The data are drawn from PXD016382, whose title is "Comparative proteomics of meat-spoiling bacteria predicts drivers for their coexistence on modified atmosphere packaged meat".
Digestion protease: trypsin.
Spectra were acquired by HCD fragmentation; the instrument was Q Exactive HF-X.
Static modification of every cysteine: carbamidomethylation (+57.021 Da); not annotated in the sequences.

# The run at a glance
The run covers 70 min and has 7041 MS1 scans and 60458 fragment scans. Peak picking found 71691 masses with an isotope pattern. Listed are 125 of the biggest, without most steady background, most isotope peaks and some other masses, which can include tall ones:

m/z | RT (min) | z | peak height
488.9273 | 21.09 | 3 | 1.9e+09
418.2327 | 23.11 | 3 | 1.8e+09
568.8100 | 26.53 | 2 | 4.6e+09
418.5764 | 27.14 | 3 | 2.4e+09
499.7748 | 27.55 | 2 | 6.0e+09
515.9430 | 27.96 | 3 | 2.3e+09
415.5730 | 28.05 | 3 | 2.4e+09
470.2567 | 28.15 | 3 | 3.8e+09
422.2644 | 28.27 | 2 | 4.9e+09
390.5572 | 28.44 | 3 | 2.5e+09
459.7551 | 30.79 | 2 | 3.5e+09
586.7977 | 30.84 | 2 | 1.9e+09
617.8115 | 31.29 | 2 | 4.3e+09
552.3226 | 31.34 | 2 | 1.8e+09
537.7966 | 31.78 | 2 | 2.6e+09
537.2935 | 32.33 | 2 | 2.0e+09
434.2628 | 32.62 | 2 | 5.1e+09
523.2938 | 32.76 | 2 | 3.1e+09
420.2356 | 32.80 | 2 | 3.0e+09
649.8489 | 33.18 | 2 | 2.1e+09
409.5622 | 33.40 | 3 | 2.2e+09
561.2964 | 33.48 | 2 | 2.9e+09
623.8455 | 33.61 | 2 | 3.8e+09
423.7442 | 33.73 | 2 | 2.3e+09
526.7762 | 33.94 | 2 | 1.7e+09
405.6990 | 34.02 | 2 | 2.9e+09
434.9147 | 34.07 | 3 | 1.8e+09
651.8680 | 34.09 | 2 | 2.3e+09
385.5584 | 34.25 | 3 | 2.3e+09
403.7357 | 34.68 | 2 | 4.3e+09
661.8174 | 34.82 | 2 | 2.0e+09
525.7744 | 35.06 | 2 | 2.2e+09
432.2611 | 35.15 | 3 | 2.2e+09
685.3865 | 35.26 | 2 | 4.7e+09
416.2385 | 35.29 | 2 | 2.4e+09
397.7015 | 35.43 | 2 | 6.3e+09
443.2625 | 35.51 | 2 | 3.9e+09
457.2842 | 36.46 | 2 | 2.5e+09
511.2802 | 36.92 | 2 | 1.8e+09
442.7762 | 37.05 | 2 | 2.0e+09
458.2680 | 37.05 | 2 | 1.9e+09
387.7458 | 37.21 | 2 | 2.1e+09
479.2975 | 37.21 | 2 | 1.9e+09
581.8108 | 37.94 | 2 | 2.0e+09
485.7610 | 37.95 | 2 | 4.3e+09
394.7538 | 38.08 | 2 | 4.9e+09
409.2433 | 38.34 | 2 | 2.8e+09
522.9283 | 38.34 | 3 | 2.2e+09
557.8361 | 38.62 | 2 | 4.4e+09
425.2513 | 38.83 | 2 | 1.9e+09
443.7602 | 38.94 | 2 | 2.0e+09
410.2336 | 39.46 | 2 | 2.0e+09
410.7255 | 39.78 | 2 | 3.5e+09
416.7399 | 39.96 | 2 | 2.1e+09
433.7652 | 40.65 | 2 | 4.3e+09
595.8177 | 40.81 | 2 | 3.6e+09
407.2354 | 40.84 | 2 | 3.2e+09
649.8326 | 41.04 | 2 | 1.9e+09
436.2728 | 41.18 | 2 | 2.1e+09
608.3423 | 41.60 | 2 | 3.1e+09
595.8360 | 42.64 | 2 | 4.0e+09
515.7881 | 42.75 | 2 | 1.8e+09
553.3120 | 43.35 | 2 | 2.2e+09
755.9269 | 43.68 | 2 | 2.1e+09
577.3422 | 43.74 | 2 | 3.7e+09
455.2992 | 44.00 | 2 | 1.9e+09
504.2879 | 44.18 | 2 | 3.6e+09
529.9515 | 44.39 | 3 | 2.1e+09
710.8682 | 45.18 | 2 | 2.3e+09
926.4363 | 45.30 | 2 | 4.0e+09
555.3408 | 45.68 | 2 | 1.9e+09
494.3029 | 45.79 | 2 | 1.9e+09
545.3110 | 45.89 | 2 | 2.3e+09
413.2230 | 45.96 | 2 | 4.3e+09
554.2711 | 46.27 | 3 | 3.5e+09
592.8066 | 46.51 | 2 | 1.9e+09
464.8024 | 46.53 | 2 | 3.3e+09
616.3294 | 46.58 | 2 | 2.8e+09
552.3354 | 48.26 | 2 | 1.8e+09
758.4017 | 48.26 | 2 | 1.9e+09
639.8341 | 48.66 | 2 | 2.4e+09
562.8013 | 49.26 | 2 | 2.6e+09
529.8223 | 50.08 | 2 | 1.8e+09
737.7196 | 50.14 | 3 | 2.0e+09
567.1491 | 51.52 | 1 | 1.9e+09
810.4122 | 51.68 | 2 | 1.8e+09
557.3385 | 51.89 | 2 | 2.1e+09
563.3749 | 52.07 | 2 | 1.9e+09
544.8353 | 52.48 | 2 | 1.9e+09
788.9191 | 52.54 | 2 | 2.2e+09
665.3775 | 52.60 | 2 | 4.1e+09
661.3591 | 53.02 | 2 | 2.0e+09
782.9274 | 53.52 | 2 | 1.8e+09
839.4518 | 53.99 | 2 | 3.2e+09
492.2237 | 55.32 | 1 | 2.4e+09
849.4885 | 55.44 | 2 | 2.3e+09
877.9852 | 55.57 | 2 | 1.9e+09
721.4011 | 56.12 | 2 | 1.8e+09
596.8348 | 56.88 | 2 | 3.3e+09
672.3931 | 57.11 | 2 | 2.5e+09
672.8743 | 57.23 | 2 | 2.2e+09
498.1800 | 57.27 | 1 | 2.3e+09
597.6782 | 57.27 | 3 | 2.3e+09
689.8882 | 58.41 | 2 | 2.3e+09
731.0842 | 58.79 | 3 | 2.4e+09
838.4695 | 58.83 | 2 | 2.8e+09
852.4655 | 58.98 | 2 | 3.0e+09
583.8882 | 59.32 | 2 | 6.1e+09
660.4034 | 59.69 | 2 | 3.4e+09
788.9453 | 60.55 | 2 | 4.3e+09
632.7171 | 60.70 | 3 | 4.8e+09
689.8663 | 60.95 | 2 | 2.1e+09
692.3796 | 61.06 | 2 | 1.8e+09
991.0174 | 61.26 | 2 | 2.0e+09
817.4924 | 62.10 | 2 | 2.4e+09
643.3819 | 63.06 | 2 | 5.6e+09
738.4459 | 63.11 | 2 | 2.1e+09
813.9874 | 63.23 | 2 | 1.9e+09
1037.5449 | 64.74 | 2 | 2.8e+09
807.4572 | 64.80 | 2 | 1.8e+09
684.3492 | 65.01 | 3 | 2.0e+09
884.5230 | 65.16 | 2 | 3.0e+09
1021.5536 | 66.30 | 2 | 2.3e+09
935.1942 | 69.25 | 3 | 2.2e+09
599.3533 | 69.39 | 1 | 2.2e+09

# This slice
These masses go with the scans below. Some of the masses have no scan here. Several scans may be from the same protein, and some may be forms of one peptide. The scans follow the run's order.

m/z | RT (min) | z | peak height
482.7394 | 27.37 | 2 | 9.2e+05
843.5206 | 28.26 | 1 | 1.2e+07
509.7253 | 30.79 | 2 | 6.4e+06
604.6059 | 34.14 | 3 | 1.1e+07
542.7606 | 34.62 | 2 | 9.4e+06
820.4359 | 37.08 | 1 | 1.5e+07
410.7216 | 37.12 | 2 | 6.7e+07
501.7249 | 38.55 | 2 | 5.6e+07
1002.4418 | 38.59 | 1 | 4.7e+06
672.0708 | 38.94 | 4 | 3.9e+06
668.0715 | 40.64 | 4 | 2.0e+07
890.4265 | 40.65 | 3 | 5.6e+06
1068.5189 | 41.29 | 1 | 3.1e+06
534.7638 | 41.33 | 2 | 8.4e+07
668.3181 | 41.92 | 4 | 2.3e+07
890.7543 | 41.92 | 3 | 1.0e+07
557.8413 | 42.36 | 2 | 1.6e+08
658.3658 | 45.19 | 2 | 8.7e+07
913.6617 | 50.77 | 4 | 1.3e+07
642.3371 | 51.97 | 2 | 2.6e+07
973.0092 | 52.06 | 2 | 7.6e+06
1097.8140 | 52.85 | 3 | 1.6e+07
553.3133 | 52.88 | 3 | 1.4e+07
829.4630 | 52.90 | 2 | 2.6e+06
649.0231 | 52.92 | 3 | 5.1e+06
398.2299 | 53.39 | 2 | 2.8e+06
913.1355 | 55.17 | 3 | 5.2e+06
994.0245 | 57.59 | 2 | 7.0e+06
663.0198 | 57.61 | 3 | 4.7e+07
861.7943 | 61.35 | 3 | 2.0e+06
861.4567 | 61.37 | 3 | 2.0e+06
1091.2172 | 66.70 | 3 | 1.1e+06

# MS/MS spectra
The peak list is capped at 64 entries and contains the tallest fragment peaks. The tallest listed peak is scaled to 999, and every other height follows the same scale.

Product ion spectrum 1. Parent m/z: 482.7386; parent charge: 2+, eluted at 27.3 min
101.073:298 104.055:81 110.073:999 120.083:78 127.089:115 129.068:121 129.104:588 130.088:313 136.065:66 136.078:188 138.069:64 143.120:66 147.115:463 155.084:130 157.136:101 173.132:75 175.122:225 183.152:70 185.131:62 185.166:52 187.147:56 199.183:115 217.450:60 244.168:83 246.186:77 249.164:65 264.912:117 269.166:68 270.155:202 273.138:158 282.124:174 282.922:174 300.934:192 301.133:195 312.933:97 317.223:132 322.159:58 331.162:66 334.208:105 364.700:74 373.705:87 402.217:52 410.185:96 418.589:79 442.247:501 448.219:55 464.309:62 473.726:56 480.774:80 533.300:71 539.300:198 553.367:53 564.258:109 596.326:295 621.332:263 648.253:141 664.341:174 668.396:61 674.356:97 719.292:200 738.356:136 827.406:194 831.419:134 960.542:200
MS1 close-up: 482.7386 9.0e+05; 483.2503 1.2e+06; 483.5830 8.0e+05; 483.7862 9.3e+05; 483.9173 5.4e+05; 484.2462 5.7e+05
Sequence: HYMTN(deam)AVK
P(correct): 98%
Alternative assignments: none
From: Carbamoyl phosphate synthase large chain (carB, A0A1D2LXX8)
Identified fragments:
- 104.055: immonium M
- 110.073: immonium H
- 129.104: y1-H2O
- 130.088: y1-NH3
- 136.078: immonium Y
- 147.115: y1
- 246.186: y2
- 273.138: a2
- 301.133: b2
- 317.223: y3
- 533.300: y5
- 648.253: b5
- 664.341: y6
- 719.292: b6
- 827.406: y7

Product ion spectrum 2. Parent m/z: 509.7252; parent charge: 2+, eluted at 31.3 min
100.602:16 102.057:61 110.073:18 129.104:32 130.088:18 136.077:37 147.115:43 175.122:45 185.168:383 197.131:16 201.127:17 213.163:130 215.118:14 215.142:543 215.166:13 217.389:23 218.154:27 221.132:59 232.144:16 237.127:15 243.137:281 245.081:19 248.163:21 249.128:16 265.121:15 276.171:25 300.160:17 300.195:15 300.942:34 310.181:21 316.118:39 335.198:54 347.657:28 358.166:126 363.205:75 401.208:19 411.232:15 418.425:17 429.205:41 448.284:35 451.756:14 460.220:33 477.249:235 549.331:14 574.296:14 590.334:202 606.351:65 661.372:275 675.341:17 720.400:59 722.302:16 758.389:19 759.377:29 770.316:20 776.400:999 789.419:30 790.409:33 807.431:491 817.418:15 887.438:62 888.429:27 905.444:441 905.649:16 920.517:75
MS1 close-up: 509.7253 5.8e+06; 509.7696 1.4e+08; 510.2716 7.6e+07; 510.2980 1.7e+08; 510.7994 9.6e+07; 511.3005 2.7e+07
Sequence: TFEESM(ox)MK
P(correct): 35%
Alternative assignments: TFEESMM(ox)K - 35%; other - 30%
From: Carbamoyl phosphate synthase large chain (carB, A0A1D2LXX8), if the peptide is right
Identified fragments, taking the likeliest candidate:
- 130.088: y1-NH3
- 147.115: y1
- 221.132: a2
- 249.128: b2
- 770.316: y6

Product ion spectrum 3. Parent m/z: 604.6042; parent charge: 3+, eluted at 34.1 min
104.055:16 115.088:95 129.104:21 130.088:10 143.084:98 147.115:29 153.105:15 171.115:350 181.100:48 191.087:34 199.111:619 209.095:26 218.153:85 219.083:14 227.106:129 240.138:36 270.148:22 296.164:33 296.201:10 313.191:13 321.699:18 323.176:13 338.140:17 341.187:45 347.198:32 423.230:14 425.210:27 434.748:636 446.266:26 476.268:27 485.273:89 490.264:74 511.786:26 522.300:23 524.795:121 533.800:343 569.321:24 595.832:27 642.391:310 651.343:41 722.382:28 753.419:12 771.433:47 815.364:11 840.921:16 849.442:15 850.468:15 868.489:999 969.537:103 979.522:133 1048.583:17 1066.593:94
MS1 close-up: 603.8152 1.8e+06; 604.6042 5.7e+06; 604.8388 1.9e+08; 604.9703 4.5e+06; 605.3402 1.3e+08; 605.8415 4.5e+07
Sequence: SMENGTTYLHTDDAEK
P(correct): 90%
Alternative assignments: none
From: Carbamoyl phosphate synthase large chain (carB, A0A1D2LXX8)
Identified fragments:
- 104.055: immonium M
- 130.088: y1-NH3
- 147.115: y1
- 191.087: a2
- 219.083: b2
- 347.198: y3
- 815.364: y7

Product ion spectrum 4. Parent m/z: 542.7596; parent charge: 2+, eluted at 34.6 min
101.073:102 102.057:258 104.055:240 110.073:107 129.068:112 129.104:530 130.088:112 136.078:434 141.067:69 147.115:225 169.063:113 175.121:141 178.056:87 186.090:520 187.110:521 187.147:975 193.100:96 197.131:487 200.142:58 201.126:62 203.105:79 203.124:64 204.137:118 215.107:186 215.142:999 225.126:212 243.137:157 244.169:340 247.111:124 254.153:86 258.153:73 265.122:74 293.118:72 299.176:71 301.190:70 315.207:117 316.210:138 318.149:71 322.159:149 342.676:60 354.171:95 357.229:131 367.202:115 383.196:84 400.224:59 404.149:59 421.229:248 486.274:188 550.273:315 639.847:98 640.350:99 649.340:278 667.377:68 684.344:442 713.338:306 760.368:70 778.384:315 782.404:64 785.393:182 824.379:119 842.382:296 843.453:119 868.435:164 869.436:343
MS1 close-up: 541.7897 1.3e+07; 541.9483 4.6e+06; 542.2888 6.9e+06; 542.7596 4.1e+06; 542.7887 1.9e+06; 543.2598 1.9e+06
Sequence: EIEYEVM(ox)R
P(correct): 99%
Alternative assignments: none
From: Carbamoyl phosphate synthase large chain (carB, A0A1D2LXX8)
Identified fragments:
- 102.057: a1
- 104.055: immonium M
- 136.078: immonium Y
- 175.121: y1
- 215.142: a2
- 225.126: b2-H2O
- 243.137: b2
- 322.159: y2
- 354.171: b3-H2O
- 357.229: y3-CH4SO
- 421.229: y3
- 486.274: y4-CH4SO
- 550.273: y4
- 649.340: y5-CH4SO
- 713.338: y5
- 778.384: y6-CH4SO
- 824.379: y6-H2O
- 842.382: y6

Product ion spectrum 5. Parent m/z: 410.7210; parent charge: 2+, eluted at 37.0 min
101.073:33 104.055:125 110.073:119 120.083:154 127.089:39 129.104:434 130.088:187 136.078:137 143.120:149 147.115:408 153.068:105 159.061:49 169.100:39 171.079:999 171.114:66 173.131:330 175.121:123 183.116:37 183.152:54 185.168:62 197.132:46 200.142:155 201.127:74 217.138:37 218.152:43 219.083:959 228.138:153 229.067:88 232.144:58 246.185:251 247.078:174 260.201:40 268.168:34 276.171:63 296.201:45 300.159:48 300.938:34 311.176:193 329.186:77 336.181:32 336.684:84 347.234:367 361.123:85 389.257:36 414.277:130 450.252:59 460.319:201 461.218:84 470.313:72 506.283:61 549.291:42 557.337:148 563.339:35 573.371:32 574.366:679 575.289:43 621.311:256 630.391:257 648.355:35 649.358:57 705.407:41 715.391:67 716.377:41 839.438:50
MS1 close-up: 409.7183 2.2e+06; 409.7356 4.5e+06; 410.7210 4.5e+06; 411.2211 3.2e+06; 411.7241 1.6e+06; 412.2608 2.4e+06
Sequence: DMNITVK
P(correct): 99%
Alternative assignments: none
From: Carbamoyl phosphate synthase large chain (carB, A0A1D2LXX8)
Identified fragments:
- 104.055: immonium M
- 129.104: y1-H2O
- 130.088: y1-NH3
- 147.115: y1
- 173.131: int TV-CO
- 183.116: int TV-H2O
- 200.142: int NI-CO
- 201.127: int TV
- 219.083: a2
- 228.138: int NI
- 229.067: b2-H2O
- 246.185: y2
- 247.078: b2
- 311.176: int NIT-H2O
- 329.186: int NIT
- 347.234: y3
- 361.123: b3
- 460.319: y4
- 557.337: y5-NH3
- 574.366: y5
- 705.407: y6

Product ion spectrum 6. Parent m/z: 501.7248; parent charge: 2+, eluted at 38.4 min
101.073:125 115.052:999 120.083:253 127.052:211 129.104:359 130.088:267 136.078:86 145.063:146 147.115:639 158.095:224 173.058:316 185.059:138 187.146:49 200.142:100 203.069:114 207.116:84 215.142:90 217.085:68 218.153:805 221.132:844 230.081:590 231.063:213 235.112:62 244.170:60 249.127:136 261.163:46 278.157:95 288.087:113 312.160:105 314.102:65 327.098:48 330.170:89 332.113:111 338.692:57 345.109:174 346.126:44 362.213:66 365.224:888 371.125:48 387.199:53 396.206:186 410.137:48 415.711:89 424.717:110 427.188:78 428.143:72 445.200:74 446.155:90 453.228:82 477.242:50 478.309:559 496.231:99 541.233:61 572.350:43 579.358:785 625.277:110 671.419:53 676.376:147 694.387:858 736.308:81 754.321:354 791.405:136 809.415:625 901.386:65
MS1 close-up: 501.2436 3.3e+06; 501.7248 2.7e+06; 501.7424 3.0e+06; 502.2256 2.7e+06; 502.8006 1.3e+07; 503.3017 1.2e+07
Sequence: TFEESMMK
P(correct): 99%
Alternative assignments: none
From: Carbamoyl phosphate synthase large chain (carB, A0A1D2LXX8)
Identified fragments:
- 120.083: immonium F
- 129.104: y1-H2O
- 130.088: y1-NH3
- 147.115: y1
- 221.132: a2
- 249.127: b2
- 278.157: y2
- 496.231: y4
- 625.277: y5
- 736.308: y6-H2O
- 754.321: y6
- 901.386: y7

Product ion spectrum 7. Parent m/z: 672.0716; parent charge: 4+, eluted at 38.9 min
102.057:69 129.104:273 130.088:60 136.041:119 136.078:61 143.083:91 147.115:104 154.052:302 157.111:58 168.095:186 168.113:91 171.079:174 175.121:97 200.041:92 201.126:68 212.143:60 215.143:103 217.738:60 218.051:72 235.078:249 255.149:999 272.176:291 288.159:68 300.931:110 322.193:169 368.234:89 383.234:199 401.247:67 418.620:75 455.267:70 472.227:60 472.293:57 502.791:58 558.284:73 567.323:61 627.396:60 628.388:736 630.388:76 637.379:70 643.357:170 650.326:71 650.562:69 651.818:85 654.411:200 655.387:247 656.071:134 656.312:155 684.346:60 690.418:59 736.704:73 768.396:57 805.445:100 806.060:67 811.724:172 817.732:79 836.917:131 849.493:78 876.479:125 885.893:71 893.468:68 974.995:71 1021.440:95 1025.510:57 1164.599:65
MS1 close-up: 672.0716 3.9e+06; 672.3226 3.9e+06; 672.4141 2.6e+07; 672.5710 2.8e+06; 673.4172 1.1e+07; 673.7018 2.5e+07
Sequence: SM(ox)ENGTTYLHTDDAEKADTVTLEK
P(correct): 90%
Alternative assignments: none
From: Carbamoyl phosphate synthase large chain (carB, A0A1D2LXX8)
Identified fragments:
- 102.057: immonium E
- 129.104: y1-H2O
- 130.088: y1-NH3
- 136.078: immonium Y
- 147.115: y1
- 171.079: b2-CH4SO
- 235.078: b2
- 502.791: y9²⁺
- 558.284: y15³⁺
- 650.326: y17³⁺
- 656.071: p-CH4SO⁴⁺
- 690.418: y6
- 736.704: y20³⁺
- 805.445: y7
- 817.732: y22³⁺
- 836.917: y15²⁺
- 876.479: y8
- 974.995: y17²⁺
- 1025.510: y18²⁺

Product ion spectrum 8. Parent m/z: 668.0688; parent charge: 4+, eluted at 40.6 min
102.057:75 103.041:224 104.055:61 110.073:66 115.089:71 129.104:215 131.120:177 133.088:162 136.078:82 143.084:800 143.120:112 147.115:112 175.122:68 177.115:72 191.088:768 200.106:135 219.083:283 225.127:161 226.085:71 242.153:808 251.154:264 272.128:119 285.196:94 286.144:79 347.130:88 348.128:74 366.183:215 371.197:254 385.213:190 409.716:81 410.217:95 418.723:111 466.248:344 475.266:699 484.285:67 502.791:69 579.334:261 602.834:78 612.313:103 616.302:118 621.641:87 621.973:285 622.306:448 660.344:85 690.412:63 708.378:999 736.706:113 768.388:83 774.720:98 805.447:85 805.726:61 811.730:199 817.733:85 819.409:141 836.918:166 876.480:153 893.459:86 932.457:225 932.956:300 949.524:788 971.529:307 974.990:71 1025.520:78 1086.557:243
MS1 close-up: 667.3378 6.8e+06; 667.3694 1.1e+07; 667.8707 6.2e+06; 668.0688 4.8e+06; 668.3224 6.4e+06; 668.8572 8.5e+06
Against scan 7, the neutral mass is about 16.01 Da lighter. Recurring here: that scan's y7, y8, y9²⁺, y15²⁺, y17²⁺, y18²⁺, y20³⁺ and y22³⁺.
Sequence: SMENGTTYLHTDDAEKADTVTLEK
P(correct): 99%
Alternative assignments: none
From: Carbamoyl phosphate synthase large chain (carB, A0A1D2LXX8)
Identified fragments:
- 102.057: immonium E
- 104.055: immonium M
- 110.073: immonium H
- 129.104: y1-H2O
- 136.078: immonium Y
- 147.115: y1
- 191.088: a2
- 219.083: b2
- 348.128: b3
- 502.791: y9²⁺
- 602.834: y11²⁺
- 660.344: y12²⁺
- 690.412: y6
- 736.706: y20³⁺
- 768.388: y14²⁺
- 774.720: y21³⁺
- 805.447: y7
- 817.733: y22³⁺
- 836.918: y15²⁺
- 876.480: y8
- 893.459: y16²⁺
- 974.990: y17²⁺
- 1025.520: y18²⁺

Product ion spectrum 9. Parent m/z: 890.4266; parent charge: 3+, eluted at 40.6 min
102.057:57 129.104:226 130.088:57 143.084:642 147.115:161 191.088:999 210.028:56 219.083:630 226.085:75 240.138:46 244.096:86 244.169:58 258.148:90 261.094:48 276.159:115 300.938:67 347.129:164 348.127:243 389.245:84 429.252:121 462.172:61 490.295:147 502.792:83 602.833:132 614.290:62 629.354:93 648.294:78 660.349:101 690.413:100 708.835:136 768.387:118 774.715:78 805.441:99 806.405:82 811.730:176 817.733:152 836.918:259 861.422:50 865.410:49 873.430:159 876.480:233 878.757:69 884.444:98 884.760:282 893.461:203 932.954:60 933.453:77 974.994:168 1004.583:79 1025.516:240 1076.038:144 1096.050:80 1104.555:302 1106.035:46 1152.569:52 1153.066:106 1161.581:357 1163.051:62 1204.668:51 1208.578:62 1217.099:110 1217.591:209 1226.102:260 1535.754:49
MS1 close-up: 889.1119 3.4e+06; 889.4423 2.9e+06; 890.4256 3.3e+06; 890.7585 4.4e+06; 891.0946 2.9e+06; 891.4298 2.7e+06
The same neutral mass as scan 8, in a different charge state and at about the same time. The peaks in common include scan 8's y12²⁺, y14²⁺, y15²⁺, y16²⁺, y17²⁺, y18²⁺, y21³⁺ and y22³⁺.
Sequence: SMENGTTYLHTDDAEKADTVTLEK
P(correct): 99%
Alternative assignments: none
From: Carbamoyl phosphate synthase large chain (carB, A0A1D2LXX8)
Identified fragments:
- 102.057: immonium E
- 129.104: y1-H2O
- 130.088: y1-NH3
- 147.115: y1
- 191.088: a2
- 219.083: b2
- 226.085: int EN-H2O
- 244.096: int EN
- 258.148: y2-H2O
- 261.094: int ME
- 276.159: y2
- 348.127: b3
- 389.245: y3
- 462.172: b4
- 490.295: y4
- 502.792: y9²⁺
- 602.833: y11²⁺
- 660.349: y12²⁺
- 690.413: y6
- 768.387: y14²⁺
- 774.715: y21³⁺
- 805.441: y7
- 817.733: y22³⁺
- 836.918: y15²⁺
- 876.480: y8
- 893.461: y16²⁺
- 974.994: y17²⁺
- 1004.583: y9
- 1025.516: y18²⁺
- 1076.038: y19²⁺
- 1096.050: y20-NH3²⁺
- 1104.555: y20²⁺
- 1152.569: y21-H2O²⁺
- 1153.066: y21-NH3²⁺
- 1161.581: y21²⁺
- 1204.668: y11
- 1217.099: y22-H2O²⁺
- 1217.591: y22-NH3²⁺
- 1226.102: y22²⁺
- 1535.754: y14

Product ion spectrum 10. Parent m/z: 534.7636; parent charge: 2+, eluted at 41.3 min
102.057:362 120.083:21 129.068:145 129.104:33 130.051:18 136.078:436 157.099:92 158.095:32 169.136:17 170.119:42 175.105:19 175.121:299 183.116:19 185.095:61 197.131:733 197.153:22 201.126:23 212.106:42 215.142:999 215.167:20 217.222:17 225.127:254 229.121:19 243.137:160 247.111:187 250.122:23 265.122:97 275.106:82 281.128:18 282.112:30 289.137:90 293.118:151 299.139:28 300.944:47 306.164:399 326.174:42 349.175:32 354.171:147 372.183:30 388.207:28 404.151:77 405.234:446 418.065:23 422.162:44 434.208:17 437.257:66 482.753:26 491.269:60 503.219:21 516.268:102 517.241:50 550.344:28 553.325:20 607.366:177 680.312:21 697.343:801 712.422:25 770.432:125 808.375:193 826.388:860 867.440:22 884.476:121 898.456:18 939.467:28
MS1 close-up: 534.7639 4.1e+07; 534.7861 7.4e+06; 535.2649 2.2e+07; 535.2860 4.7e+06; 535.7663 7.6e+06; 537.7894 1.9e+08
Relative to scan 4, this peptide measures about 15.99 Da lighter. The peaks in common include scan 4's b2 and y1. Shifted by that mass: that scan's y2 to 306.164, y3 to 405.234, y5 to 697.343, y6 to 826.388.
Sequence: EIEYEVMR
P(correct): 99%
Alternative assignments: none
From: Carbamoyl phosphate synthase large chain (carB, A0A1D2LXX8)
Identified fragments:
- 102.057: a1
- 136.078: immonium Y
- 158.095: y1-NH3
- 175.121: y1
- 201.126: int EV-CO
- 215.142: a2
- 225.127: b2-H2O
- 229.121: int EV
- 243.137: b2
- 265.122: int EY-CO
- 275.106: int EY-H2O
- 289.137: y2-NH3
- 293.118: int EY
- 306.164: y2
- 349.175: y5²⁺
- 354.171: b3-H2O
- 372.183: b3
- 388.207: y3-NH3
- 404.151: int EYE-H2O
- 405.234: y3
- 422.162: int EYE
- 516.268: y4-H2O
- 517.241: b4-H2O
- 680.312: y5-NH3
- 697.343: y5
- 808.375: y6-H2O
- 826.388: y6
- 939.467: y7
Likely co-fragmented peptide: SPNYGIYVR, charge 2, m/z 534.79; its peaks: b2 185.095, b3 299.139, y3 437.257, y4 550.344, y5 607.366, y6 770.432, y7 884.476

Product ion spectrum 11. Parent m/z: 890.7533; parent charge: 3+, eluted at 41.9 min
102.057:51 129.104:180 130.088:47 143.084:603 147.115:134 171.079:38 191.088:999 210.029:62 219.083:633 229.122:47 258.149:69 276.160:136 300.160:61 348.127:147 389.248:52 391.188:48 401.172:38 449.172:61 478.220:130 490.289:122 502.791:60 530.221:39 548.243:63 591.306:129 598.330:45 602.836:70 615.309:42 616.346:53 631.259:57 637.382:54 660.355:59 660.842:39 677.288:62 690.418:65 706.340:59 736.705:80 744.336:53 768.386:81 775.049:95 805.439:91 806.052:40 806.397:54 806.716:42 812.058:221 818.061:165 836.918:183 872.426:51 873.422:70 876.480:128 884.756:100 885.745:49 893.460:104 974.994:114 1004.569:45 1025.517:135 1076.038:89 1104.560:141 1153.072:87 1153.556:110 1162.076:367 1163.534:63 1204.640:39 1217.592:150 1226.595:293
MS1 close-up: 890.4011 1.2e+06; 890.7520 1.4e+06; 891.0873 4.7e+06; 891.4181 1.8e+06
Compared with scan 9, this peptide measures about 0.98 Da heavier. Shared peaks include scan 9's y12²⁺, y14²⁺, y15²⁺, y16²⁺, y17²⁺, y18²⁺, y19²⁺ and y20²⁺. Shifted by that mass, divided by the ion's charge: scan 9's y21²⁺ to 1162.076, y21³⁺ to 775.049, y22²⁺ to 1226.595, y22³⁺ to 818.061.
Sequence: SMEN(deam)GTTYLHTDDAEKADTVTLEK
P(correct): 99%
Alternative assignments: none
From: Carbamoyl phosphate synthase large chain (carB, A0A1D2LXX8)
Identified fragments:
- 102.057: immonium E
- 129.104: y1-H2O
- 130.088: y1-NH3
- 147.115: y1
- 191.088: a2
- 219.083: b2
- 258.149: y2-H2O
- 276.160: y2
- 348.127: b3
- 389.248: y3
- 490.289: y4
- 502.791: y9²⁺
- 602.836: y11²⁺
- 660.355: y12²⁺
- 690.418: y6
- 768.386: y14²⁺
- 775.049: y21³⁺
- 805.439: y7
- 818.061: y22³⁺
- 836.918: y15²⁺
- 876.480: y8
- 884.756: p-H2O³⁺
- 893.460: y16²⁺
- 974.994: y17²⁺
- 1004.569: y9
- 1025.517: y18²⁺
- 1076.038: y19²⁺
- 1104.560: y20²⁺
- 1153.072: y21-H2O²⁺
- 1153.556: y21-NH3²⁺
- 1162.076: y21²⁺
- 1217.592: y22-H2O²⁺
- 1226.595: y22²⁺

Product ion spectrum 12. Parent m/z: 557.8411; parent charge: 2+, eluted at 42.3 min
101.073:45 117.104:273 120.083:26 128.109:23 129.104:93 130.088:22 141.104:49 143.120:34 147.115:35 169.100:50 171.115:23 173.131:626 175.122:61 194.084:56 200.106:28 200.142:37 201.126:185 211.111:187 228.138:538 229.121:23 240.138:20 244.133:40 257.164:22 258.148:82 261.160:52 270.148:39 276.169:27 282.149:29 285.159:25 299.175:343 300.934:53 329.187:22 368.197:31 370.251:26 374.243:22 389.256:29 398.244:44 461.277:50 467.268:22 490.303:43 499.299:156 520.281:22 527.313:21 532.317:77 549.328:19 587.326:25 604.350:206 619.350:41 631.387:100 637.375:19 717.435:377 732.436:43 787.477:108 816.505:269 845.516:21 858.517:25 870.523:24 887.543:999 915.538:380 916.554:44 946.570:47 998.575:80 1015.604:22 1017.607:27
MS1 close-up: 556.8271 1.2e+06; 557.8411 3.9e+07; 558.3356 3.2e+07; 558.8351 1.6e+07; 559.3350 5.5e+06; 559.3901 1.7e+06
Sequence: VQAVINTLTR
P(correct): 99%
Alternative assignments: none
From: Carbamoyl phosphate synthase large chain (carB, A0A1D2LXX8)
Identified fragments:
- 101.073: immonium Q
- 143.120: int AV-CO
- 171.115: int AV
- 175.122: y1
- 200.106: int QA
- 200.142: a2
- 211.111: b2-NH3
- 228.138: b2
- 276.169: y2
- 282.149: b3-NH3
- 299.175: b3
- 329.187: int INT
- 370.251: a4
- 389.256: y3
- 398.244: b4
- 490.303: y4
- 499.299: y9-H2O²⁺
- 549.328: p-NH3²⁺
- 587.326: y5-NH3
- 604.350: y5
- 717.435: y6
- 816.505: y7
- 870.523: y8-NH3
- 887.543: y8
- 998.575: y9-NH3
- 1015.604: y9

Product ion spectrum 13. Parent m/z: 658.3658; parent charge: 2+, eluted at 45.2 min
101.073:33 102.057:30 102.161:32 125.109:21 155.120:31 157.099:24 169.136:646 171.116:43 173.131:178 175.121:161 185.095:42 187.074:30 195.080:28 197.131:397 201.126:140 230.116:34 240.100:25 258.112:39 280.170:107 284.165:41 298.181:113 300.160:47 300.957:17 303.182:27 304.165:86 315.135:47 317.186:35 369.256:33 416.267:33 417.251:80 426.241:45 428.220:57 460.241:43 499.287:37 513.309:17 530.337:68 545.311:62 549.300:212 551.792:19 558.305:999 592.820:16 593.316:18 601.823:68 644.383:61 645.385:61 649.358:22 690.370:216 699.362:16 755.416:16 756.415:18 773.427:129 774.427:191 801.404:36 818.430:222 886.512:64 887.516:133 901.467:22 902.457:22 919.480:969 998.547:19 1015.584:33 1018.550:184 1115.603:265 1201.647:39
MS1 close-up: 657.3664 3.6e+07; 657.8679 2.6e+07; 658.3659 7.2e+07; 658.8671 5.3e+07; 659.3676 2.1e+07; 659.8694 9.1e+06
Sequence: LSPVTQCLIER
P(correct): 99%
Alternative assignments: none
From: Carbamoyl phosphate synthase large chain (carB, A0A1D2LXX8)
Identified fragments:
- 101.073: immonium Q
- 102.057: immonium E
- 157.099: int SP-CO
- 169.136: int PV-CO
- 173.131: a2
- 175.121: y1
- 185.095: int SP
- 197.131: int PV
- 201.126: b2
- 230.116: int TQ
- 280.170: b3-H2O
- 284.165: int SPV
- 298.181: b3
- 304.165: y2
- 417.251: y3
- 426.241: int PVTQ
- 460.241: y7²⁺
- 513.309: y4-NH3
- 530.337: y4
- 549.300: y9-H2O²⁺
- 558.305: y9²⁺
- 592.820: y10-H2O²⁺
- 601.823: y10²⁺
- 649.358: p-H2O²⁺
- 690.370: y5
- 699.362: int PVTQCL
- 801.404: y6-NH3
- 818.430: y6
- 901.467: y7-H2O
- 902.457: y7-NH3
- 919.480: y7
- 1018.550: y8
- 1115.603: y9
Likely co-fragmented peptide: LGEQIEVEIQR, charge 2, m/z 657.37; its peaks: b2 171.116, b3 300.160, y2 303.182, y3 416.267, b4 428.220, y4 545.311, y5 644.383, y6 773.427, y7 886.512

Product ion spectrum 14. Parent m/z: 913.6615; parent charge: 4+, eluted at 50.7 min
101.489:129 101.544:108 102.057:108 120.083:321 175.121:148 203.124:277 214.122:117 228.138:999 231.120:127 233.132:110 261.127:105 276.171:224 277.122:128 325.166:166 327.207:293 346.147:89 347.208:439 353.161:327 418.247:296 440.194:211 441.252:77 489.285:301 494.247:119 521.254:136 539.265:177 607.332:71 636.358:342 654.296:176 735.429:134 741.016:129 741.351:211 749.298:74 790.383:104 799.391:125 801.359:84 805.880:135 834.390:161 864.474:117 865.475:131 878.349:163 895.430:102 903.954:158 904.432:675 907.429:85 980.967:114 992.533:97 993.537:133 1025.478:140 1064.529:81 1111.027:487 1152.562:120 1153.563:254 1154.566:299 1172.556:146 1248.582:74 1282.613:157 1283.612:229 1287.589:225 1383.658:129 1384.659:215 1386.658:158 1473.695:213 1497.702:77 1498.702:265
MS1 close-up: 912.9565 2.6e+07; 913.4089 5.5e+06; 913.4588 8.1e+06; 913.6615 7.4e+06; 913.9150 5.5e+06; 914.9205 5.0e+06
Sequence: MVDTCAAEFESSTPYFYSAYEHENESVKTEK as its M+2 isotope
P(correct): 90%
Alternative assignments: none
From: Carbamoyl phosphate synthase large chain (carB, A0A1D2LXX8)
Identified fragments:
- 102.057: immonium E
- 120.083: immonium F
- 203.124: a2
- 231.120: b2
- 346.147: b3
- 741.016: y18³⁺
- 741.351: y18³⁺+i
- 749.298: b7
- 878.349: b8
- 907.429: y15²⁺
- 980.967: y16²⁺
- 1111.027: y18²⁺
- 1152.562: y19-H2O²⁺
- 1248.582: y21²⁺
- 1386.658: y23²⁺

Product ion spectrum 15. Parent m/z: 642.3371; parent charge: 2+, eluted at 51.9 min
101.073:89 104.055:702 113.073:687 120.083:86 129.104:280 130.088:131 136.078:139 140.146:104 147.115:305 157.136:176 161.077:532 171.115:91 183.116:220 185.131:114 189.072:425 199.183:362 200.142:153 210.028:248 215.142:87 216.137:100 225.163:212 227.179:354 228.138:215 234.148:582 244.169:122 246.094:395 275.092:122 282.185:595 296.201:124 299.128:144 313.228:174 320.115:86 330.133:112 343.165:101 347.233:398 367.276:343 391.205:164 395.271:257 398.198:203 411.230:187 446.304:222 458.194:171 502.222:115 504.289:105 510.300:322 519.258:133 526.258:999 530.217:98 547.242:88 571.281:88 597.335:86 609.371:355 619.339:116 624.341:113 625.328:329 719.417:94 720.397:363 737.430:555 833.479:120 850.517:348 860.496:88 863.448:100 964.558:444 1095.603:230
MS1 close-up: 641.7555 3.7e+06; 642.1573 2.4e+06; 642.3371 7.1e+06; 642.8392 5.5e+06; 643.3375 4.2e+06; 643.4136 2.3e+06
Sequence: GMMNIQYVISK
P(correct): 99%
Alternative assignments: none
From: Carbamoyl phosphate synthase large chain (carB, A0A1D2LXX8)
Identified fragments:
- 101.073: immonium Q
- 104.055: immonium M
- 129.104: y1-H2O
- 130.088: y1-NH3
- 136.078: immonium Y
- 147.115: y1
- 161.077: a2
- 189.072: b2
- 200.142: int NI-CO
- 216.137: y2-H2O
- 228.138: int NI
- 234.148: y2
- 246.094: int MN
- 320.115: b3
- 347.233: y3
- 391.205: int QYV
- 446.304: y4
- 504.289: int IQYV
- 530.217: b5-NH3
- 547.242: b5
- 609.371: y5
- 719.417: y6-H2O
- 720.397: y6-NH3
- 737.430: y6
- 850.517: y7
- 964.558: y8
- 1095.603: y9

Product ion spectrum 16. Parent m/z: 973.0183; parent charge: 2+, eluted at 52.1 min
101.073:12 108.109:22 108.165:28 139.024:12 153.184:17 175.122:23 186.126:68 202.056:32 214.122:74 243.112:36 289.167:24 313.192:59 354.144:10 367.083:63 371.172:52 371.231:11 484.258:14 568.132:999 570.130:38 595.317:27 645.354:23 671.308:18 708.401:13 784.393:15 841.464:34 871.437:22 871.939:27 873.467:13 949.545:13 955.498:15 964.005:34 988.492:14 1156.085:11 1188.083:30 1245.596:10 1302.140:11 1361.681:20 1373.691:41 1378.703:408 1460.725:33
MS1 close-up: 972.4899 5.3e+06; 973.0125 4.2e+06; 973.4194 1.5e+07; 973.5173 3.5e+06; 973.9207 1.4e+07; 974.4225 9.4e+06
Sequence: GVTIIGTSLDDIDRAENR
P(correct): 90%
Alternative assignments: none
From: Carbamoyl phosphate synthase large chain (carB, A0A1D2LXX8)
Identified fragments:
- 175.122: y1
- 289.167: y2
- 371.231: b4
- 645.354: y5
- 873.467: y7
- 964.005: p-H2O²⁺
- 988.492: y8
Likely co-fragmented peptide: NQQISPEAEEQVMATLR, charge 2, m/z 972.49; its peaks: b2 243.112, b3 371.172, b4 484.258, y12 1373.691, y13 1460.725

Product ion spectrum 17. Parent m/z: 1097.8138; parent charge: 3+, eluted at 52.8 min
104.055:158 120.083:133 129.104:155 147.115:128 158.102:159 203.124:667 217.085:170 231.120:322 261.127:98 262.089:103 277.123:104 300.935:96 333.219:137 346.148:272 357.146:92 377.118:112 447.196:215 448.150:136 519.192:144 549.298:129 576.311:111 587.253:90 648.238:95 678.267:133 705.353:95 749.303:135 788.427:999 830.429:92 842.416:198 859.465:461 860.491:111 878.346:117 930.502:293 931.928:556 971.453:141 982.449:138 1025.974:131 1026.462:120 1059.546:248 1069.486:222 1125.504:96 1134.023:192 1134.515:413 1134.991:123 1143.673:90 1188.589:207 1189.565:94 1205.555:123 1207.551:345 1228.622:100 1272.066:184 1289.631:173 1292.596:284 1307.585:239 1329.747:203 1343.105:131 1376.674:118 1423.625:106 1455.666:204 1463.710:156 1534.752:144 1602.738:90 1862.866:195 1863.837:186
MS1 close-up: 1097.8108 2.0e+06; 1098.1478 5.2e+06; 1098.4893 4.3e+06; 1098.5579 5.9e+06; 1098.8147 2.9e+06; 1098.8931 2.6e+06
Sequence: MVDTCAAEFESSTPYFYSAYEHENESVK
P(correct): 99%
Alternative assignments: none
From: Carbamoyl phosphate synthase large chain (carB, A0A1D2LXX8)
Identified fragments:
- 104.055: immonium M
- 120.083: immonium F
- 129.104: y1-H2O
- 147.115: y1
- 203.124: a2
- 217.085: int DT
- 231.120: b2
- 261.127: int PY
- 262.089: int TC
- 277.123: int EF
- 333.219: y3
- 346.148: b3
- 377.118: int DTC
- 447.196: b4
- 576.311: y5
- 678.267: b6
- 705.353: y6
- 749.303: b7
- 842.416: y7
- 878.346: b8
- 931.928: y15²⁺
- 971.453: y8
- 982.449: y16²⁺
- 1025.974: y17²⁺
- 1069.486: y18²⁺
- 1125.504: y19-NH3²⁺
- 1134.023: y19²⁺
- 1134.515: y9
- 1205.555: y10
- 1207.551: y20²⁺
- 1272.066: y21²⁺
- 1292.596: y11
- 1307.585: y22²⁺
- 1343.105: y23²⁺
- 1455.666: y12
- 1602.738: y13
- 1862.866: y15

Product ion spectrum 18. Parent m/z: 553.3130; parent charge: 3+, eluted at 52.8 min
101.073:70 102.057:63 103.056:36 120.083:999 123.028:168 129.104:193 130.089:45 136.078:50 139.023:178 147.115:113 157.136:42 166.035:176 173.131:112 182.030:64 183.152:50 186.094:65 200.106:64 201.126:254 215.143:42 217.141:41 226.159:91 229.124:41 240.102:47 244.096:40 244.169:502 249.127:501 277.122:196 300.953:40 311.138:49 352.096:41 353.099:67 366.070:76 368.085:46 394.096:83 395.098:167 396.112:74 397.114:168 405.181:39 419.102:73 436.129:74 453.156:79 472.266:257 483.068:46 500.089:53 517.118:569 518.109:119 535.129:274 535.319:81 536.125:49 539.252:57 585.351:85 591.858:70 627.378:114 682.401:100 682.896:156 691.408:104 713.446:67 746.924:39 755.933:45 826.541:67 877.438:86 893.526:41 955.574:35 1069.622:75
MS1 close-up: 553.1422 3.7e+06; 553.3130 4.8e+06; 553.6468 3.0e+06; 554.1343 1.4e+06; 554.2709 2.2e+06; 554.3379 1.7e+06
Sequence: FEQALNELKIPMPK
P(correct): 99%
Alternative assignments: none
From: Carbamoyl phosphate synthase large chain (carB, A0A1D2LXX8)
Identified fragments:
- 101.073: immonium Q
- 102.057: immonium E
- 120.083: immonium F
- 129.104: y1-H2O
- 130.089: y1-NH3
- 147.115: y1
- 200.106: int QA
- 226.159: y2-H2O
- 244.096: int NE
- 244.169: y2
- 249.127: a2
- 277.122: b2
- 405.181: b3
- 472.266: y4
- 535.319: y9²⁺
- 585.351: y5
- 591.858: y10²⁺
- 627.378: y11²⁺
- 682.401: y12-H2O²⁺
- 682.896: y12-NH3²⁺
- 691.408: y12²⁺
- 713.446: y6
- 746.924: y13-H2O²⁺
- 755.933: y13²⁺
- 826.541: y7
- 955.574: y8
- 1069.622: y9

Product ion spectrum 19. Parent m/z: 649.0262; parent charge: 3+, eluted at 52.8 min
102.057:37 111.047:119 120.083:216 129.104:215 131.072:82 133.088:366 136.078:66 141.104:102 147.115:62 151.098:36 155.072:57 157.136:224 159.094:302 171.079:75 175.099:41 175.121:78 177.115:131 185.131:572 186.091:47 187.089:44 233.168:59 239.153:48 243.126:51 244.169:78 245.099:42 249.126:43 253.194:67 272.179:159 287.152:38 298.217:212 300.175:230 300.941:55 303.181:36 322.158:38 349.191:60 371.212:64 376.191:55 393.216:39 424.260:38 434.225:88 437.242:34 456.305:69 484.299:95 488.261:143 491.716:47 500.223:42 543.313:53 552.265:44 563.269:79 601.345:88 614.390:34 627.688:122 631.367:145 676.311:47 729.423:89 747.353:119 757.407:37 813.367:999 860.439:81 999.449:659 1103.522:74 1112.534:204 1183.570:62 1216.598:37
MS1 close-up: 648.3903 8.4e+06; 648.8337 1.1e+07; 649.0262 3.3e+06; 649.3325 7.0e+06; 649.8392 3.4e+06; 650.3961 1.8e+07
Sequence: DRFEQALNELKIPM(ox)PK
P(correct): 90%
Alternative assignments: none
From: Carbamoyl phosphate synthase large chain (carB, A0A1D2LXX8)
Identified fragments:
- 102.057: immonium E
- 120.083: immonium F
- 129.104: y1-H2O
- 147.115: y1
- 244.169: y2
- 424.260: y4-CH4SO
- 488.261: y4
- 543.313: y9²⁺
- 552.265: b9²⁺
- 601.345: y5
- 627.688: p-CH4SO³⁺
- 676.311: b5
- 747.353: b6
- 860.439: b7
- 1103.522: b9
- 1216.598: b10
Likely co-fragmented peptide: LALWYSEMQR, charge 2, m/z 648.83; its peaks: y1 175.121, b2 185.131, b3 298.217, y2 303.181, y3 434.225, b4 484.299, y4 563.269, y6 813.367, y7 999.449, y8 1112.534, y9 1183.570

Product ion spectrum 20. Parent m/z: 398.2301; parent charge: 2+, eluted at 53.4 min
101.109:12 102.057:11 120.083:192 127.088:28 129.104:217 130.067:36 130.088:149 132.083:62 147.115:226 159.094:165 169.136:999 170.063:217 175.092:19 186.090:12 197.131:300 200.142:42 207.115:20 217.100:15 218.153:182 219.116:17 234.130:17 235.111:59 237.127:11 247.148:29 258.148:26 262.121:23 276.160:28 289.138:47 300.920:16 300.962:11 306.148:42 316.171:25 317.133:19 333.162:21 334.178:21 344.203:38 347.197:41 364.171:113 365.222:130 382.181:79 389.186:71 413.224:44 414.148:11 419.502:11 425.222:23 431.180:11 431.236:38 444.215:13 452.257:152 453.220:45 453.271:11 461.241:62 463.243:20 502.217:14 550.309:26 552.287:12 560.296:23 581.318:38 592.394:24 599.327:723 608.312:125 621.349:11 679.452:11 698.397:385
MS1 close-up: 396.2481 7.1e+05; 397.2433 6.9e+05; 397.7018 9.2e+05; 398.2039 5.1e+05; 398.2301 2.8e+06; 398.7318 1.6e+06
Sequence: PVFSFAK
P(correct): 99%
Alternative assignments: none
From: Carbamoyl phosphate synthase large chain (carB, A0A1D2LXX8)
Identified fragments:
- 101.109: immonium K
- 120.083: immonium F
- 129.104: y1-H2O
- 130.088: y1-NH3
- 147.115: y1
- 169.136: a2
- 197.131: b2
- 200.142: y2-H2O
- 207.115: int FS-CO
- 217.100: int FS-H2O
- 218.153: y2
- 219.116: int FA
- 235.111: int FS
- 247.148: int VF
- 306.148: int SFA
- 316.171: int VFS-H2O
- 334.178: int VFS
- 344.203: b3
- 364.171: int FSF-H2O
- 365.222: y3
- 382.181: int FSF
- 413.224: b4-H2O
- 431.236: b4
- 452.257: y4
- 453.220: int FSFA
- 560.296: b5-H2O
- 581.318: y5-H2O
- 599.327: y5
- 698.397: y6

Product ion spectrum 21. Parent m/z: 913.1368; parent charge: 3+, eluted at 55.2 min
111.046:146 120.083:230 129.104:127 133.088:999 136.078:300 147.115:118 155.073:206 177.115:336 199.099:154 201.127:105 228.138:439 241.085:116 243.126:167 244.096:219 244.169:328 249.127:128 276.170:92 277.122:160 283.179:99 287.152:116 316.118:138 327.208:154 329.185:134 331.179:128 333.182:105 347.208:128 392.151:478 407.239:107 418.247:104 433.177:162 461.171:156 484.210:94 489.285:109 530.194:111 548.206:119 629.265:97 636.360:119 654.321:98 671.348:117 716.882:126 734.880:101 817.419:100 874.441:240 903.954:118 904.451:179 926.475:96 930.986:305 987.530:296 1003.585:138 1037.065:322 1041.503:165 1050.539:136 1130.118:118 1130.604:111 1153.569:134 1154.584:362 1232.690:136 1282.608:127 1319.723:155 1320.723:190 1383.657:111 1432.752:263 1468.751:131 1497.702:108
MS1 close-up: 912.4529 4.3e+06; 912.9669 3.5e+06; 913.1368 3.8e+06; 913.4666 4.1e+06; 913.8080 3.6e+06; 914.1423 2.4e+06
Sequence: EEGYSVVLINSNPATIMTDKEIADK
P(correct): 90%
Alternative assignments: none
From: Carbamoyl phosphate synthase large chain (carB, A0A1D2LXX8)
Identified fragments:
- 129.104: y1-H2O
- 136.078: immonium Y
- 147.115: y1
- 241.085: b2-H2O
- 316.118: b3
- 333.182: y3
- 461.171: b4-H2O
- 548.206: b5-H2O
- 716.882: y13²⁺
- 817.419: y15²⁺
- 874.441: y16²⁺
- 930.986: y17²⁺
- 987.530: y18²⁺
- 1037.065: y19²⁺
- 1050.539: y9
- 1130.118: y21²⁺
- 1432.752: y13
Likely co-fragmented peptide: INVNTECQEVFAAATR, charge 2, m/z 911.95; its peaks: b2 228.138, y2 276.170, b3 327.208, y3 347.208, y4 418.247, y5 489.285, y6 636.360, b6 671.348

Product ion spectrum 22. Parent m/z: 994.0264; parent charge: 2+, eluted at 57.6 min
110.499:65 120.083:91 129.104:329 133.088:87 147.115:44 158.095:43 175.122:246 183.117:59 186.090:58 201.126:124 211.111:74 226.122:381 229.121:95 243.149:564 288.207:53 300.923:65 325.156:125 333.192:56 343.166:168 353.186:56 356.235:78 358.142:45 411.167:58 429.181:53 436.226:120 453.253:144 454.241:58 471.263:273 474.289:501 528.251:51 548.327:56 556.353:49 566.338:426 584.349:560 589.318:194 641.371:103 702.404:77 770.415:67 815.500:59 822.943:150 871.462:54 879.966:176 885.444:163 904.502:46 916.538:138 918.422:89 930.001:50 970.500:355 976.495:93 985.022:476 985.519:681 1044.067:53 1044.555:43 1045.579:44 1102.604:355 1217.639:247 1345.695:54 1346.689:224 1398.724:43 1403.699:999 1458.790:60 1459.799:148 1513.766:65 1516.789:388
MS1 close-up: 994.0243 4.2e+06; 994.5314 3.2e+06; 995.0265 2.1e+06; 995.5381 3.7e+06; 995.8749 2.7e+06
Sequence: EVNKIGEDGETLIDWIR
P(correct): 99%
Alternative assignments: none
From: Carbamoyl phosphate synthase large chain (carB, A0A1D2LXX8)
Identified fragments:
- 158.095: y1-NH3
- 175.122: y1
- 201.126: a2
- 211.111: b2-H2O
- 229.121: b2
- 243.149: int NK
- 288.207: y2
- 325.156: b3-H2O
- 343.166: b3
- 356.235: int NKI
- 453.253: b4-H2O
- 454.241: b4-NH3
- 471.263: b4
- 474.289: y3
- 556.353: a5
- 566.338: b5-H2O
- 584.349: b5
- 589.318: y4
- 641.371: b6
- 702.404: y5
- 770.415: b7
- 822.943: y14²⁺
- 879.966: y15²⁺
- 885.444: b8
- 916.538: y7
- 985.022: p-H2O²⁺
- 985.519: p-NH3²⁺
- 1045.579: y8
- 1102.604: y9
- 1217.639: y10
- 1346.689: y11
- 1398.724: b13
- 1403.699: y12
- 1513.766: b14
- 1516.789: y13
Likely co-fragmented peptide: ENNAVIEAELTNEIIASR, charge 2, m/z 993.53; its peaks: y3 333.192, b3 358.142, b4 429.181, b5 528.251

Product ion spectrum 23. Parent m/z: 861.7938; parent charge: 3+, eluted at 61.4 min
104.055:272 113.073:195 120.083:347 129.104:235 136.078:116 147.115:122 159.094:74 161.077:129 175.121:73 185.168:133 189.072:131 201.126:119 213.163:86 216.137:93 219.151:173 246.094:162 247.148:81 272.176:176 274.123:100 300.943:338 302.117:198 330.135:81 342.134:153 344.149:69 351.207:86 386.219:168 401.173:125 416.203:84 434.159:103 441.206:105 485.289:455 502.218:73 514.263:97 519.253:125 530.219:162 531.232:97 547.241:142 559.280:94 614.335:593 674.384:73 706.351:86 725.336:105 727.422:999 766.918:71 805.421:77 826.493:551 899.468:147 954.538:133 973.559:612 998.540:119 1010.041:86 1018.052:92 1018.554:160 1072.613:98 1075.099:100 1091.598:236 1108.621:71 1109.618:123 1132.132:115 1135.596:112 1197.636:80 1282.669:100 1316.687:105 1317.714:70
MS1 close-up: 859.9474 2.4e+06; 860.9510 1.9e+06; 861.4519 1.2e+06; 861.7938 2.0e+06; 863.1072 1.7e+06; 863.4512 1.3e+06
Sequence: GMMNIQYVISKDEVFVIEVNPR as its M+2 isotope
P(correct): 50%
Alternative assignments: GMMNIQ(deam)YVISKDEVFVIEVNPR as its M+1 isotope - 45%
From: Carbamoyl phosphate synthase large chain (carB, A0A1D2LXX8)
Identified fragments, taking the likeliest candidate:
- 104.055: immonium M
- 120.083: immonium F
- 136.078: immonium Y
- 161.077: a2
- 175.121: y1
- 185.168: int VI-CO
- 189.072: b2
- 201.126: int IS
- 213.163: int VI
- 216.137: int SK
- 219.151: int VF-CO
- 246.094: int MN
- 247.148: int VF
- 272.176: y2
- 344.149: int DEV
- 386.219: y3
- 434.159: b4
- 485.289: y4
- 530.219: b5-NH3
- 547.241: b5
- 614.335: y5
- 727.422: y6
- 826.493: y7
- 973.559: y8
- 1018.052: y17²⁺
- 1018.554: y17²⁺+i
- 1316.687: y11

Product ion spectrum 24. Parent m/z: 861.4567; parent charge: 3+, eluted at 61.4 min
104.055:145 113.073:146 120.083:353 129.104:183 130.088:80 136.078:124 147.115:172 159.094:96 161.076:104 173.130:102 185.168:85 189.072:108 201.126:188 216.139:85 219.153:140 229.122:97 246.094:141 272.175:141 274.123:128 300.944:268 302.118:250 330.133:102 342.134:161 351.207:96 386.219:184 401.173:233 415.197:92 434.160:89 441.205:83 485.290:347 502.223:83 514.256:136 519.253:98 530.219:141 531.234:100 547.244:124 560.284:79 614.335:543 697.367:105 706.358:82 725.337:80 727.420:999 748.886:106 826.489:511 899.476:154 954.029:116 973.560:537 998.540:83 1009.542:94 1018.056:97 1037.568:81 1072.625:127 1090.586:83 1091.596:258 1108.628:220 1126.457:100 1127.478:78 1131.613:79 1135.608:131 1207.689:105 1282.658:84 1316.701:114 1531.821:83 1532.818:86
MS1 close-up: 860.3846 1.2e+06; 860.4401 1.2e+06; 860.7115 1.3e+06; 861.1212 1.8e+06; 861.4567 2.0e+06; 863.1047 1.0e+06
Sequence: GMMNIQYVISKDEVFVIEVNPR as its M+1 isotope
P(correct): 99%
Alternative assignments: none
From: Carbamoyl phosphate synthase large chain (carB, A0A1D2LXX8)
Identified fragments:
- 104.055: immonium M
- 120.083: immonium F
- 136.078: immonium Y
- 161.076: a2
- 173.130: int IS-CO
- 189.072: b2
- 201.126: int IS
- 216.139: int SK
- 229.122: int EV
- 246.094: int MN
- 272.175: y2
- 386.219: y3
- 434.160: b4
- 485.290: y4
- 530.219: b5-NH3
- 547.244: b5
- 614.335: y5
- 727.420: y6
- 826.489: y7
- 954.029: y16²⁺
- 973.560: y8
- 1009.542: y17-NH3²⁺
- 1018.056: y17²⁺
- 1072.625: y9
- 1316.701: y11
- 1531.821: y13
- 1532.818: y13+i

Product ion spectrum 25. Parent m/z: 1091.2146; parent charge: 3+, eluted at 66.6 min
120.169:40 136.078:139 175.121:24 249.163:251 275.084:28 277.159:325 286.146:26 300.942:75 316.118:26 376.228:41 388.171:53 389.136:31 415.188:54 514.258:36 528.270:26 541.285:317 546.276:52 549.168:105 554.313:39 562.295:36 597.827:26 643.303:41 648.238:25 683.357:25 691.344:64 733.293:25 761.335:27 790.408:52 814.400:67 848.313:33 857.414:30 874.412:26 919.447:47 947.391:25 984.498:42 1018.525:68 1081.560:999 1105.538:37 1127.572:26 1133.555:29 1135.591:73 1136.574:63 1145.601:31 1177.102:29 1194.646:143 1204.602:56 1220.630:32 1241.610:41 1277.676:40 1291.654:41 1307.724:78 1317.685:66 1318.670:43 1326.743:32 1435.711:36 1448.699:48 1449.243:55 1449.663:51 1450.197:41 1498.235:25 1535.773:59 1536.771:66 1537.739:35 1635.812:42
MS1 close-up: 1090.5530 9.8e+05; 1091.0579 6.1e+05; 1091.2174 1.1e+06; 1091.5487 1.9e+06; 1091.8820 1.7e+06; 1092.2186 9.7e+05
Sequence: YLVGEEVEVDAICDGTDVLIPGIMEHIER
P(correct): 99%
Alternative assignments: none
From: Carbamoyl phosphate synthase large chain (carB, A0A1D2LXX8)
Identified fragments:
- 136.078: immonium Y
- 175.121: y1
- 249.163: a2
- 277.159: b2
- 286.146: int VGE
- 316.118: int GEE
- 376.228: b3
- 389.136: int DGTD
- 415.188: int VGEE
- 541.285: y9²⁺
- 554.313: y4
- 562.295: b5
- 597.827: y10²⁺
- 683.357: y5
- 691.344: b6
- 790.408: b7
- 814.400: y6
- 919.447: b8
- 984.498: y8
- 1018.525: b9
- 1081.560: y9
- 1133.555: b10
- 1177.102: y21²⁺
- 1194.646: y10
- 1241.610: y22²⁺
- 1307.724: y11
- 1317.685: b12
- 1448.699: y26²⁺
- 1498.235: y27²⁺

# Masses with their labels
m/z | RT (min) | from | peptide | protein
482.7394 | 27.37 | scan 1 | HYMTN(deam)AVK | carB
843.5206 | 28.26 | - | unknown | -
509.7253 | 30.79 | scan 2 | TFEESM(ox)MK (only a guess) | carB, if the peptide is right
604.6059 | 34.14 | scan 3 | SMENGTTYLHTDDAEK | carB
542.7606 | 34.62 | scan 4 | EIEYEVM(ox)R | carB
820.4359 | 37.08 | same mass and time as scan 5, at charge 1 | DMNITVK | carB
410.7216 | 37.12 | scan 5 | DMNITVK | carB
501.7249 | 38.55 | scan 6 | TFEESMMK | carB
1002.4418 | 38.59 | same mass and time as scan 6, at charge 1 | TFEESMMK | carB
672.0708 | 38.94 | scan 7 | SM(ox)ENGTTYLHTDDAEKADTVTLEK | carB
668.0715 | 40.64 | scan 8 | SMENGTTYLHTDDAEKADTVTLEK | carB
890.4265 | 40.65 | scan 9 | SMENGTTYLHTDDAEKADTVTLEK | carB
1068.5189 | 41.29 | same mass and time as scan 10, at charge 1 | EIEYEVMR | carB
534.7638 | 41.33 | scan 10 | EIEYEVMR | carB
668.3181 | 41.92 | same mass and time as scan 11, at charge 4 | SMEN(deam)GTTYLHTDDAEKADTVTLEK | carB
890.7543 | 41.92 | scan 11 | SMEN(deam)GTTYLHTDDAEKADTVTLEK | carB
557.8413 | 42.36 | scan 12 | VQAVINTLTR | carB
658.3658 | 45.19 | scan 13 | LSPVTQCLIER | carB
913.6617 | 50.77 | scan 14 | MVDTCAAEFESSTPYFYSAYEHENESVKTEK as its M+2 isotope | carB
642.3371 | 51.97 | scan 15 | GMMNIQYVISK | carB
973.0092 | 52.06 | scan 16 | GVTIIGTSLDDIDRAENR | carB
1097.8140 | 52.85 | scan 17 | MVDTCAAEFESSTPYFYSAYEHENESVK | carB
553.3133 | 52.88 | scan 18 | FEQALNELKIPMPK | carB
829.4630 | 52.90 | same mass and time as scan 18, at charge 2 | FEQALNELKIPMPK | carB
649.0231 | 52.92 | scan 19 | DRFEQALNELKIPM(ox)PK | carB
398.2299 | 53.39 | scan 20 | PVFSFAK | carB
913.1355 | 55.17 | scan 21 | EEGYSVVLINSNPATIMTDKEIADK | carB
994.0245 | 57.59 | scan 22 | EVNKIGEDGETLIDWIR | carB
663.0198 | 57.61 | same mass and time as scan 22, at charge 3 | EVNKIGEDGETLIDWIR | carB
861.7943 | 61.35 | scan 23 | GMMNIQYVISKDEVFVIEVNPR as its M+2 isotope (uncertain) | carB
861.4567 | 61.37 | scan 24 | GMMNIQYVISKDEVFVIEVNPR as its M+1 isotope | carB
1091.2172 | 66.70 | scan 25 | YLVGEEVEVDAICDGTDVLIPGIMEHIER | carB

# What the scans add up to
- Scans 1, 3, 4, 5, 6, 7, 8, 9, 10, 11, 12, 13, 14, 15, 16, 17, 18, 19, 20, 21, 22, 23, 24 and 25: 19 peptides of Carbamoyl phosphate synthase large chain (carB, A0A1D2LXX8). These scans cover residues 39-63, 198-208, 215-222, 388-395, 399-422, 521-551, 650-683, 728-735, 747-775, 815-836, 886-892, 976-999 and 1003-1012 of its 1058 residues. Scan 2 may belong here too.